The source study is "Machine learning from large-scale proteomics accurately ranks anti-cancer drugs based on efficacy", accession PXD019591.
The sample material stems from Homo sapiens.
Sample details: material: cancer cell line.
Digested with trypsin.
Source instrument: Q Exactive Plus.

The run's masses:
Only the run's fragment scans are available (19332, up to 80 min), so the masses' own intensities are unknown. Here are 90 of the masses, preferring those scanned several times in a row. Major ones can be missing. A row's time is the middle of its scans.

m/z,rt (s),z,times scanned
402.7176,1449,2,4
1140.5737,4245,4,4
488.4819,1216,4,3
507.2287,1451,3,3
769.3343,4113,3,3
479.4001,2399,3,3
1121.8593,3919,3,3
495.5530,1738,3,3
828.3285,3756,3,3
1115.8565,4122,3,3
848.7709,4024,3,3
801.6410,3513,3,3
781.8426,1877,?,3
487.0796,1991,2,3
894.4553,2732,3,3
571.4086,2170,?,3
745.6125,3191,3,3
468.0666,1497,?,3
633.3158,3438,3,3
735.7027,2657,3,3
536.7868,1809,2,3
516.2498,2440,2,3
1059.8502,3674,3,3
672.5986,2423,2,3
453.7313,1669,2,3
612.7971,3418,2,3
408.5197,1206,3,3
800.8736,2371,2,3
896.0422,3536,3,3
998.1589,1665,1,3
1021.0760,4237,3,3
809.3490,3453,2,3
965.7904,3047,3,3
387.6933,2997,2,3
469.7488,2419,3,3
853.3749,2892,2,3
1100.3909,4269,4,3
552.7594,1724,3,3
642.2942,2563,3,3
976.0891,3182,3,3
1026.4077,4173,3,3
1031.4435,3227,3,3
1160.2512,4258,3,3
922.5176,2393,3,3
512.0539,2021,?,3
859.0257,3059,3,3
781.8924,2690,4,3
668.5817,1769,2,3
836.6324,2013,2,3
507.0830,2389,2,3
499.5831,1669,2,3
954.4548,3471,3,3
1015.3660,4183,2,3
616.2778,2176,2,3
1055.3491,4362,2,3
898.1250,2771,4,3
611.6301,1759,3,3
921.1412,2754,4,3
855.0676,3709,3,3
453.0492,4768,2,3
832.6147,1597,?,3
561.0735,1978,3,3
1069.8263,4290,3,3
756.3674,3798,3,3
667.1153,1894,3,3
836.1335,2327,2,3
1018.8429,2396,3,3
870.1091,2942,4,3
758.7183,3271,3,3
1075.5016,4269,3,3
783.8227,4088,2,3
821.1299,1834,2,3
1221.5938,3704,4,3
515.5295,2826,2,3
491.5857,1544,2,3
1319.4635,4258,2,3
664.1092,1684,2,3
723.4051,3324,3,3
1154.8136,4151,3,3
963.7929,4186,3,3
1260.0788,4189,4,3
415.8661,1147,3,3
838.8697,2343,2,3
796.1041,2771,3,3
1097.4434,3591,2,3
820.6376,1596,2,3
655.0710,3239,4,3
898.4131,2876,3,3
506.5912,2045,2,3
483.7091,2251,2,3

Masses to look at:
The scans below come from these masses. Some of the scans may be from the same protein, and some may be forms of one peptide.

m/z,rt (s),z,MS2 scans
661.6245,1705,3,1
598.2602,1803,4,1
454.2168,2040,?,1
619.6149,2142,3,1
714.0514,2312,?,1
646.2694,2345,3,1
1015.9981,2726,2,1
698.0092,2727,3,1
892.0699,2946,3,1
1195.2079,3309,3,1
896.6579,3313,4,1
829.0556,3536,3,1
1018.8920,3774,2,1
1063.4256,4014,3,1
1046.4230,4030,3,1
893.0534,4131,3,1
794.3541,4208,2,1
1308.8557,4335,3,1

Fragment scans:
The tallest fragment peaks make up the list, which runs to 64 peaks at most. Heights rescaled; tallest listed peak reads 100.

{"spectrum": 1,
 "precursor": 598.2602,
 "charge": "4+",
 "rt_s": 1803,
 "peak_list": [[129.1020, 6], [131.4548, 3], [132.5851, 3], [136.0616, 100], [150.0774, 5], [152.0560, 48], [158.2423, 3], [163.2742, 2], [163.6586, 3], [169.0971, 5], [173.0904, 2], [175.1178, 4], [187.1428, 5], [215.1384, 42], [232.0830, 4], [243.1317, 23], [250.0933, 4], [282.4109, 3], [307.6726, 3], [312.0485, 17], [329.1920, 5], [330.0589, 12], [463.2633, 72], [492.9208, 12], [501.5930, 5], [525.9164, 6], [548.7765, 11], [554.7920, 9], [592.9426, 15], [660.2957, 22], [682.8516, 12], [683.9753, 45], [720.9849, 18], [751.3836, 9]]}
Proposed peptide: LEASDC(+57.02)DHQQNS(+79.97)PTLERPGR - 90%
Labelled peaks:
  463.26 y8++
  215.14 a2
  243.13 b2
  682.85 y12-H3PO4++
  751.38 y13-H3PO4++
  554.79 y10-H3PO4++
  329.19 y3
  175.12 y1
  307.67 y5++

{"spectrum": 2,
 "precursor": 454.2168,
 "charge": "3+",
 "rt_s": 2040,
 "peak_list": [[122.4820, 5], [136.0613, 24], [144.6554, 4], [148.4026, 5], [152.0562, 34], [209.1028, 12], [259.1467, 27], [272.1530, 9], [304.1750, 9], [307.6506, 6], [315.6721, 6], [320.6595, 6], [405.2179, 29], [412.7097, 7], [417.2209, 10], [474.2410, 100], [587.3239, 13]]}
Proposed peptide: HALTS(+79.97)PSLGGQGR - 70%; else HALT(+79.97)SPSLGGQGR - 10%; else HALTSPS(+79.97)LGGQGR - 10%
These differ only in where the modification sits.
Labelled peaks (top candidate):
  474.24 y5
  405.22 b4-H2O
  587.32 y6
  209.10 b2
  417.22 y4
  304.18 b3-H2O

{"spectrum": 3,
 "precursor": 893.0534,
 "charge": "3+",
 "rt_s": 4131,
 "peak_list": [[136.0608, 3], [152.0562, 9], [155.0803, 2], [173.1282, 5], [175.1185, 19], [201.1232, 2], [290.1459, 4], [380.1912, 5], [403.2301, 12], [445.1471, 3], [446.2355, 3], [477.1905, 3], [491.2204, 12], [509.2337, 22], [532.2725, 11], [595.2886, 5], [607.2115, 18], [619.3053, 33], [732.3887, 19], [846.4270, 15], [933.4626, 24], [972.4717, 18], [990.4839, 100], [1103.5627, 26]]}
Proposed peptide: (-17.03)-QKS(+79.97)AEPS(+79.97)PTVMSTSLGSNLSELDR - 50%; else (-17.03)-QKS(+79.97)AEPSPTVMS(+79.97)TSLGSNLSELDR - 20%; else (-17.03)-QKS(+79.97)AEPSPTVMSTS(+79.97)LGSNLSELDR - 10%; else (-17.03)-QKS(+79.97)AEPSPT(+79.97)VMSTSLGSNLSELDR - 10%
These differ only in where the modification sits.
Labelled peaks (top candidate):
  990.48 y9
  619.31 y5
  1103.56 y10
  933.46 y8
  509.23 b5-H3PO4
  732.39 y6
  175.12 y1
  607.21 b5
  972.47 y9-H2O
  846.43 y7
  403.23 y3
  532.27 y4
  173.13 internal TV-CO
  380.19 b4-H3PO4
  290.15 y2
  201.12 internal TV
  155.08 b3-H3PO4++

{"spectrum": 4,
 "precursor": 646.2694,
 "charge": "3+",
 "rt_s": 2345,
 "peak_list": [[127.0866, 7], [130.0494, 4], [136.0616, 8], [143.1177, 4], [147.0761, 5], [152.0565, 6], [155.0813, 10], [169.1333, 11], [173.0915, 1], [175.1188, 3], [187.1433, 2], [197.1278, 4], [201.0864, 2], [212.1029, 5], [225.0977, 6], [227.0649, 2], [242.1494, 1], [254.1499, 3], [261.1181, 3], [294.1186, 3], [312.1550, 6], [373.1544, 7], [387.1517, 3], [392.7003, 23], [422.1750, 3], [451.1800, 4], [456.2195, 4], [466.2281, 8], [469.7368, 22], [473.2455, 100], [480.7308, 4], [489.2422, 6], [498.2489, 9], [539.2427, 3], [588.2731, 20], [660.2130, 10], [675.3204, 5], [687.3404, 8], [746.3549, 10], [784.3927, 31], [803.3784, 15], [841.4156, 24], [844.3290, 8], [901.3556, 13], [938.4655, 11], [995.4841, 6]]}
Proposed peptide: SHS(+79.97)QAS(+79.97)LAGPGPVDPSNR - 90%; else S(+79.97)HSQAS(+79.97)LAGPGPVDPSNR - 5%
These differ only in where the modification sits.
Labelled peaks (top candidate):
  473.25 y4
  784.39 y7
  841.42 y8
  392.70 y7++
  469.74 y9++
  588.27 y5
  901.36 b9-H3PO4
  169.13 internal PV-CO
  938.47 y9
  155.08 internal GP
  660.21 b6-H3PO4
  498.25 y10++
  844.33 b8-H3PO4
  466.23 internal PGPVD
  687.34 y6
  127.09 internal GP-CO
  995.48 y10
  225.10 b2
  312.16 internal PVD
  489.24 y10-H2O++
  212.10 internal GPG
  197.13 internal PV
  456.22 y4-NH3
  451.18 b9-H3PO4++
  422.18 b4-H3PO4
  387.15 b7-H3PO4++
  175.12 y1
  294.12 b3-H3PO4
  254.15 internal GPV
  242.15 internal LAG

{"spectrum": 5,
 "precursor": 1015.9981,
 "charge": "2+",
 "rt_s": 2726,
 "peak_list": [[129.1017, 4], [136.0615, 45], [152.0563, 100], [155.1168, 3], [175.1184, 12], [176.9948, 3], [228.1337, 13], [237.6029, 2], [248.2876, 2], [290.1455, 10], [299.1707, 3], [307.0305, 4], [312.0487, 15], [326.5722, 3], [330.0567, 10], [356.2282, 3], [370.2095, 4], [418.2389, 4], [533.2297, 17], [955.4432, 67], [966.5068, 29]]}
Proposed peptide: KVQVAALQAS(+79.97)PPLDQDDR - 90%
Labelled peaks:
  955.44 y8
  533.23 y4
  175.12 y1
  290.15 y2
  370.21 internal QVAA
  356.23 b3
  299.17 internal QVA

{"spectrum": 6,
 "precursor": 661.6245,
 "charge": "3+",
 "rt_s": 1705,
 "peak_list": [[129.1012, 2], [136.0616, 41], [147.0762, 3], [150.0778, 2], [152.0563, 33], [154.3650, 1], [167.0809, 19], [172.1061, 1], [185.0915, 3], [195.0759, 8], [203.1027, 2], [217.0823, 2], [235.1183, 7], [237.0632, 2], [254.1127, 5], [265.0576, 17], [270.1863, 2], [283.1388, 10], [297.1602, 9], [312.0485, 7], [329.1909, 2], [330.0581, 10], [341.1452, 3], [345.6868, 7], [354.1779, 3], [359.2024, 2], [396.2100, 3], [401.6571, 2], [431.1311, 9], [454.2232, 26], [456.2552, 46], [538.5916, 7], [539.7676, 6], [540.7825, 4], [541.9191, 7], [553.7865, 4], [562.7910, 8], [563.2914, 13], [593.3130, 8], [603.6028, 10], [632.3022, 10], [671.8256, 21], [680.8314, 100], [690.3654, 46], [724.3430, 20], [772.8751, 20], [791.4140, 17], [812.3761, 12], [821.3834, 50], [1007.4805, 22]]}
Proposed peptide: SS(+79.97)PSPSPGQASETPHPRPS - 70%; else SSPS(+79.97)PSPGQASETPHPRPS - 15%; else S(+79.97)SPSPSPGQASETPHPRPS - 10%
These differ only in where the modification sits.
Labelled peaks (top candidate):
  680.83 y13++
  456.26 y4
  690.37 y6
  1007.48 y9
  671.83 y13-H2O++
  724.34 y14++
  772.88 y15++
  265.06 internal S(+79.97)P
  791.41 y7
  632.30 y12++
  283.14 internal PGQ
  297.16 y5++
  593.31 y5
  345.69 y6++
  235.12 internal PH
  539.77 y10++
  254.11 b3-H3PO4
  354.18 internal PGQA
  396.21 y7++
  185.09 y2-H2O
  341.15 b4-H3PO4
  203.10 y2
  237.06 internal S(+79.97)P-CO
  359.20 y3
  217.08 internal SE

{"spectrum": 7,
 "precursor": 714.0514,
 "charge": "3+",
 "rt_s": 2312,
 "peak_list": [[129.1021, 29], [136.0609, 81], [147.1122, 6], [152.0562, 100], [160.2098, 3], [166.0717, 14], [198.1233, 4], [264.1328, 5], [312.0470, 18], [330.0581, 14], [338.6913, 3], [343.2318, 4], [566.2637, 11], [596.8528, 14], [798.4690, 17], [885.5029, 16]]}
Proposed peptide: KS(+79.97)PSGPVKSPPLSPVGTTPVK - 50%; else KSPSGPVKS(+79.97)PPLSPVGTTPVK - 30%; else KSPS(+79.97)GPVKSPPLSPVGTTPVK - 10%
These differ only in where the modification sits.
Labelled peaks (top candidate):
  129.10 y1-H2O
  798.47 y8
  885.50 y9
  596.85 y12++
  147.11 y1
  343.23 y3
  198.12 b2-H3PO4

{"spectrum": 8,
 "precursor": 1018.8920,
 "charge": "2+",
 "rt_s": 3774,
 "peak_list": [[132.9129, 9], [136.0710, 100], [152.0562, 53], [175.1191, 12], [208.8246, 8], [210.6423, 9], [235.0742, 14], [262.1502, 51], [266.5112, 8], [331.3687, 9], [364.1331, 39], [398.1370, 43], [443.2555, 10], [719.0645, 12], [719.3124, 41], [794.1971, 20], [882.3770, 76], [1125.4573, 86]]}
Proposed peptide: M(+15.99)SYLTAMGADYLS(+79.97)C(+57.02)DSR - 90%
Labelled peaks:
  1125.46 y10-H3PO4
  882.38 y7-H3PO4
  262.15 y2
  398.14 b3
  719.31 y6-H3PO4
  235.07 b2
  175.12 y1

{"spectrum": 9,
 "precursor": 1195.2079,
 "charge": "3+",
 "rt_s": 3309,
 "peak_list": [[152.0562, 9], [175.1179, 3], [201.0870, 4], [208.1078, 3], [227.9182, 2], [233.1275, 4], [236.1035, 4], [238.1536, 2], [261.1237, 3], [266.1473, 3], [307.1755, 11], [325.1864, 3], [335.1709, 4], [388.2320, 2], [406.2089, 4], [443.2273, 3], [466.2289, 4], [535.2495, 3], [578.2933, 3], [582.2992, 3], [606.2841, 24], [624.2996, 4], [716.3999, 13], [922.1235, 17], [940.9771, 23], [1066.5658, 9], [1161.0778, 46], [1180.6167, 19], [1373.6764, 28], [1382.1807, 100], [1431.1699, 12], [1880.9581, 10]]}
Proposed peptide: AEASS(+79.97)PVPYLS(+79.97)PETNPASSTSAVNHNVNLTNVR - 50%; else AEAS(+79.97)SPVPYLS(+79.97)PETNPASSTSAVNHNVNLTNVR - 15%; else AEASS(+79.97)PVPY(+79.97)LSPETNPASSTSAVNHNVNLTNVR - 5%; else AEASS(+79.97)PVPYLSPET(+79.97)NPASSTSAVNHNVNLTNVR - 5%
These differ only in where the modification sits.
Labelled peaks (top candidate):
  940.98 y18++
  1180.62 y10
  716.40 y6
  1880.96 y18
  1066.57 y9
  201.09 b2
  624.30 b7-H3PO4
  582.30 y10-NH3++
  175.12 y1
  388.23 y3

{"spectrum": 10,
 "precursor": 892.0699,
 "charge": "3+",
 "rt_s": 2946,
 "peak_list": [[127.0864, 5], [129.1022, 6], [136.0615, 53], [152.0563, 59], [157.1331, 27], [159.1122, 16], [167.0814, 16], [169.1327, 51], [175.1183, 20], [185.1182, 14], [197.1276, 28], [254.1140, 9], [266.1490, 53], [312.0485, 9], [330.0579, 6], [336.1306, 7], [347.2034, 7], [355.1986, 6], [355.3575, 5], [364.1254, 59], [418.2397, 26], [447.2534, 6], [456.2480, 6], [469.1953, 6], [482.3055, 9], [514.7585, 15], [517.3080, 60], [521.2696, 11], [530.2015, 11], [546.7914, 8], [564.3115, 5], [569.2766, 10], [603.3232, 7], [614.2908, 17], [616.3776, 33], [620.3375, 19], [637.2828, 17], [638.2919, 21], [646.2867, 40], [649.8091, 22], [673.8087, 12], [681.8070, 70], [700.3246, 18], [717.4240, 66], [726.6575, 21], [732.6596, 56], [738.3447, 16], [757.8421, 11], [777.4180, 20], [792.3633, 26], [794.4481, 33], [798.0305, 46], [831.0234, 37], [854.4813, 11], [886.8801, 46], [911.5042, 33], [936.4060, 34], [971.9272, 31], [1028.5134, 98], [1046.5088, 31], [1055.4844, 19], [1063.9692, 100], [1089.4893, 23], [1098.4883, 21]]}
Proposed peptide: AIPVS(+79.97)PSAVEEDEDEDGHTVVATAR - 98%
Labelled peaks:
  1063.97 y20++
  717.42 y7
  517.31 y5
  364.13 internal PVS(+79.97)
  886.88 y16++
  936.41 y17++
  911.50 y9
  616.38 y6
  971.93 y18++
  157.13 a2
  418.24 y4
  1098.49 y21-H3PO4++
  175.12 y1
  700.32 y13++
  757.84 y14++
  854.48 y8
  347.20 y3
  355.20 internal PSAV
  447.25 y9-H2O++

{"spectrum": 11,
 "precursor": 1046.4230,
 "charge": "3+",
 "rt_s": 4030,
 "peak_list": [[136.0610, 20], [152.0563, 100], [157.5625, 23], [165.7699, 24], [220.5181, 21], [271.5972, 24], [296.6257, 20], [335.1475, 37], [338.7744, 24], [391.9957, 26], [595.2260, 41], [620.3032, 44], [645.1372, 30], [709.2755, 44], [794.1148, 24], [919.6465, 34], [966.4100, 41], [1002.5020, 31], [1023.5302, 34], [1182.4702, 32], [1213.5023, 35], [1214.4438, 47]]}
Proposed peptide: SSSPPSLLDQLQMGC(+57.02)DGAS(+79.97)C(+57.02)GSLNMEC(+57.02)R - 20%; else SSS(+79.97)PPSLLDQLQMGC(+57.02)DGASC(+57.02)GSLNMEC(+57.02)R - 20%; else SSSPPS(+79.97)LLDQLQMGC(+57.02)DGASC(+57.02)GSLNMEC(+57.02)R - 5%; else SS(+79.97)SPPSLLDQLQMGC(+57.02)DGASC(+57.02)GSLNMEC(+57.02)R - 5%
These differ only in where the modification sits.
Labelled peaks (top candidate):
  709.28 y5
  595.23 y4
  966.41 y8
  335.15 y2

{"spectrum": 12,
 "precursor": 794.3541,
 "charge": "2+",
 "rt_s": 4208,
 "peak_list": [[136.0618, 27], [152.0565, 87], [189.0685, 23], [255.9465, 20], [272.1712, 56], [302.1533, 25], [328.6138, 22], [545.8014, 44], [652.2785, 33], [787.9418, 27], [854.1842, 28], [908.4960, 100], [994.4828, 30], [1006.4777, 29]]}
Proposed peptide: MGLLS(+79.97)PSGIGGVS(+79.97)PR - 90%
Labelled peaks:
  908.50 y10-H3PO4
  272.17 y2
  652.28 y6
  1006.48 y10
  302.15 b3
  189.07 b2

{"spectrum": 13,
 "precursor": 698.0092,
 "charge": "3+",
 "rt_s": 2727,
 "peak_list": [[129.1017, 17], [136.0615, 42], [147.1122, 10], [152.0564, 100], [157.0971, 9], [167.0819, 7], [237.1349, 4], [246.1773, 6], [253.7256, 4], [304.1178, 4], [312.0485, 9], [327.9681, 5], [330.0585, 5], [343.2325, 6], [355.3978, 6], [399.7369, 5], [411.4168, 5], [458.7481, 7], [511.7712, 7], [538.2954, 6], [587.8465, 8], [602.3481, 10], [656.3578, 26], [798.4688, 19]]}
Proposed peptide: S(+79.97)PSGPVKSPPLS(+79.97)PVGTTPVK - 60%; else SPSGPVKS(+79.97)PPLS(+79.97)PVGTTPVK - 15%; else S(+79.97)PSGPVKS(+79.97)PPLSPVGTTPVK - 10%
These differ only in where the modification sits.
Labelled peaks (top candidate):
  798.47 y8
  129.10 y1-H2O
  602.35 y6
  147.11 y1
  587.85 y12-H3PO4++
  167.08 b2-H3PO4
  458.75 b10-H3PO4++
  343.23 y3
  246.18 y2
  399.74 y8++

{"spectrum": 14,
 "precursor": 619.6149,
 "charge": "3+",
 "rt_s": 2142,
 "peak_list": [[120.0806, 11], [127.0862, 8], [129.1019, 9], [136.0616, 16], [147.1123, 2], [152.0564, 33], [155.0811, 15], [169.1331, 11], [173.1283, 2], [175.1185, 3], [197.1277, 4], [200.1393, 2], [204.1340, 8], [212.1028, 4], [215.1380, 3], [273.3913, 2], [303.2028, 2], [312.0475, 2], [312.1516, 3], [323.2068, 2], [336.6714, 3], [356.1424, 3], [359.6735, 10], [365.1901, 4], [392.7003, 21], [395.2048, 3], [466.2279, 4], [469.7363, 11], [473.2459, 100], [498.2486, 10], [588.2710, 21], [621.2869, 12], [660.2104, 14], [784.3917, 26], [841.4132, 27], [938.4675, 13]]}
Proposed peptide: S(+79.97)HSQASLAGPGPVDPSNR - 45%; else SHS(+79.97)QASLAGPGPVDPSNR - 25%; else SHSQAS(+79.97)LAGPGPVDPSNR - 20%
These differ only in where the modification sits.
Labelled peaks (top candidate):
  473.25 y4
  841.41 y8
  784.39 y7
  392.70 y7++
  588.27 y5
  155.08 internal GP
  660.21 b6-H2O
  938.47 y9
  469.74 y9++
  169.13 internal PV-CO
  498.25 y10++
  127.09 internal GP-CO
  197.13 internal PV
  466.23 internal PGPVD
  212.10 internal GPG
  175.12 y1

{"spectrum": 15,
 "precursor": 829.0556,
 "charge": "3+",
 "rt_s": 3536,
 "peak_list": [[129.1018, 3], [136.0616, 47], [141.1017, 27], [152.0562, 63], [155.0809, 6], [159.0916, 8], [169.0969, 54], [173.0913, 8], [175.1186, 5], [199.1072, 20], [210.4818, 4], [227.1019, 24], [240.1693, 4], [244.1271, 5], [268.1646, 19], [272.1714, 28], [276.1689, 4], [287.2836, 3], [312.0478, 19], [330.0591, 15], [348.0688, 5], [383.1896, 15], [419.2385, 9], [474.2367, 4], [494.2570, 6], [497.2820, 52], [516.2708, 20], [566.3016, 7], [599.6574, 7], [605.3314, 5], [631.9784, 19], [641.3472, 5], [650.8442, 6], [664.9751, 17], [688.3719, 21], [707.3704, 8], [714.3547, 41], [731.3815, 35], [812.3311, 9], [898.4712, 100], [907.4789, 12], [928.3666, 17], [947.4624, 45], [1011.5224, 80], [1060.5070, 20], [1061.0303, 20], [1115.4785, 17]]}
Proposed peptide: APVPEPGLDLSLS(+79.97)PRPDS(+79.97)PQPR - 70%; else APVPEPGLDLS(+79.97)LSPRPDS(+79.97)PQPR - 20%
These differ only in where the modification sits.
Labelled peaks (top candidate):
  169.10 b2
  497.28 y4
  947.46 y17-H3PO4++
  272.17 y2
  141.10 a2
  1060.51 y19-H3PO4++
  516.27 y9-H3PO4++
  268.16 b3
  383.19 internal PGLD
  566.30 y5-H3PO4
  494.26 b5
  175.12 y1
  240.17 a3

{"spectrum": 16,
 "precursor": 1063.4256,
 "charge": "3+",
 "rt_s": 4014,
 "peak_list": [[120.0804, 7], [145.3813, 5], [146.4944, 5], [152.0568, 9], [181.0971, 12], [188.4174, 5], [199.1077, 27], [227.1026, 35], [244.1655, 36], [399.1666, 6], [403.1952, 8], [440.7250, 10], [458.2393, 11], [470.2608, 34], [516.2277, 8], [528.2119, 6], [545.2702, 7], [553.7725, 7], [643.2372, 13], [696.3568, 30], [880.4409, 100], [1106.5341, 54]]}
Proposed peptide: GMPTFPWDEDPEEDGS(+79.97)PDPEPSPEPEPK - 55%
Labelled peaks:
  880.44 y8
  1106.53 y10
  244.17 y2
  227.10 internal PE
  470.26 y4
  696.36 y6
  199.11 internal PT
  643.24 internal PWDED
  181.10 internal PT-H2O
  440.73 y8++
  516.23 b5-H2O
  553.77 y10++
  120.08 immonium F
  399.17 internal PWD
  528.21 internal PWDE

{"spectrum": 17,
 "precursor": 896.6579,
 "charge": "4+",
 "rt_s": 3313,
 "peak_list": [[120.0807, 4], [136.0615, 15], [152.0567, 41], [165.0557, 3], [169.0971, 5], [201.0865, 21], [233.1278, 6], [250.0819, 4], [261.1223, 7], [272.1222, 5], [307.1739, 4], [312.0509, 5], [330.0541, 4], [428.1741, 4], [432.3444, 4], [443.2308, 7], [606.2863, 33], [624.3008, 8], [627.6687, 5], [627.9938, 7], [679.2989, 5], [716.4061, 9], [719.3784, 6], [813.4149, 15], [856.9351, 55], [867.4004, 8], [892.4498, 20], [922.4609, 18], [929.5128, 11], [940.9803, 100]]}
Proposed peptide: AEASS(+79.97)PVPYLS(+79.97)PETNPASSTSAVNHNVNLTNVR - 55%; else AEAS(+79.97)SPVPYLS(+79.97)PETNPASSTSAVNHNVNLTNVR - 10%; else AEASS(+79.97)PVPY(+79.97)LSPETNPASSTSAVNHNVNLTNVR - 10%
These differ only in where the modification sits.
Labelled peaks (top candidate):
  940.98 y18++
  856.94 y16++
  201.09 b2
  892.45 y17++
  813.41 y15++
  929.51 y8
  716.41 y6
  624.30 b7-H3PO4
  261.12 internal PY
  233.13 internal PY-CO
  719.38 y13++
  169.10 internal PA
  272.12 b3
  428.17 b5-H3PO4

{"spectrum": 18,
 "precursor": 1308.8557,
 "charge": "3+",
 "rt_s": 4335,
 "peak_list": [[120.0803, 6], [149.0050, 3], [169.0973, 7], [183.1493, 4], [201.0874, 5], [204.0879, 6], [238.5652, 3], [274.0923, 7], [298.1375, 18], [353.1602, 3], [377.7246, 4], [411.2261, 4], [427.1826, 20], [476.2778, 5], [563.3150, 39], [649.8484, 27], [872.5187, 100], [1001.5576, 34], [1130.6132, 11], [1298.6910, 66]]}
Proposed peptide: LIS(+79.97)DFEDTDGEGGAY(+79.97)T(+79.97)DNELDEPAEEPLVSSITR - 15%; else LIS(+79.97)DFEDT(+79.97)DGEGGAY(+79.97)TDNELDEPAEEPLVSSITR - 15%; else LIS(+79.97)DFEDT(+79.97)DGEGGAYT(+79.97)DNELDEPAEEPLVSSITR - 15%; else LISDFEDT(+79.97)DGEGGAY(+79.97)T(+79.97)DNELDEPAEEPLVSSITR - 5%
These differ only in where the modification sits.
Labelled peaks (top candidate):
  872.52 y8
  1298.69 y12
  563.32 y5
  1001.56 y9
  649.85 y12++
  427.18 internal EPAE
  298.14 internal EPA
  1130.61 y10
  169.10 internal PA
  120.08 immonium F
  476.28 y4
  201.09 internal AE
  411.23 b4-H3PO4

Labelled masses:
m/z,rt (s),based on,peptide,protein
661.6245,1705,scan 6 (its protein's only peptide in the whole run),SS(+79.97)PSPSPGQASETPHPRPS (site uncertain),SULT2B1 (rests on one peptide)
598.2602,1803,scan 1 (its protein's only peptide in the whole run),LEASDC(+57.02)DHQQNS(+79.97)PTLERPGR,NMNAT1 (rests on one peptide)
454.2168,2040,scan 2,HALTS(+79.97)PSLGGQGR (site uncertain),SAMD4B
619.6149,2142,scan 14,S(+79.97)HSQASLAGPGPVDPSNR (site uncertain),CGN
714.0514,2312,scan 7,KS(+79.97)PSGPVKSPPLSPVGTTPVK (site uncertain),C2orf49
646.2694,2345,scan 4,SHS(+79.97)QAS(+79.97)LAGPGPVDPSNR (site uncertain),CGN
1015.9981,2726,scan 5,KVQVAALQAS(+79.97)PPLDQDDR,TJP2
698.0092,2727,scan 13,S(+79.97)PSGPVKSPPLS(+79.97)PVGTTPVK (uncertain),"C2orf49, if the peptide is right"
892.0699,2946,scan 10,AIPVS(+79.97)PSAVEEDEDEDGHTVVATAR,TJP1
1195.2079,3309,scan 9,AEASS(+79.97)PVPYLS(+79.97)PETNPASSTSAVNHNVNLTNVR (uncertain),"TJP1, if the peptide is right"
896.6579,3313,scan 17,AEASS(+79.97)PVPYLS(+79.97)PETNPASSTSAVNHNVNLTNVR (uncertain),"TJP1, if the peptide is right"
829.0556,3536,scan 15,APVPEPGLDLSLS(+79.97)PRPDS(+79.97)PQPR (site uncertain),PPP1R35
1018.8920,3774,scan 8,M(+15.99)SYLTAMGADYLS(+79.97)C(+57.02)DSR,TJP2
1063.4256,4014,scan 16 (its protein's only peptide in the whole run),GMPTFPWDEDPEEDGS(+79.97)PDPEPSPEPEPK (uncertain),"SULT2B1, if the peptide is right (rests on one peptide)"
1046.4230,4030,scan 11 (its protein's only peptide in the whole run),SSSPPSLLDQLQMGC(+57.02)DGAS(+79.97)C(+57.02)GSLNMEC(+57.02)R (only a guess),"PPARD, if the peptide is right (rests on one peptide)"
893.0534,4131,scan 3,(-17.03)-QKS(+79.97)AEPS(+79.97)PTVMSTSLGSNLSELDR (site uncertain),PXN
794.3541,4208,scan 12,MGLLS(+79.97)PSGIGGVS(+79.97)PR,SAMD4B
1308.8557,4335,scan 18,LIS(+79.97)DFEDTDGEGGAY(+79.97)T(+79.97)DNELDEPAEEPLVSSITR (only a guess),"TJP2, if the peptide is right"

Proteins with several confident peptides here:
- Scans 2 and 12: 2 peptides of Protein Smaug homolog 2 (SAMD4B, Q5PRF9). These scans cover residues 588-615 of its 694 residues.
- Scans 5 and 8: 2 peptides of Tight junction protein 2 (TJP2, Q9UDY2). These scans cover residues 121-138 and 901-917 of its 1190 residues. Scan 18 may belong here too.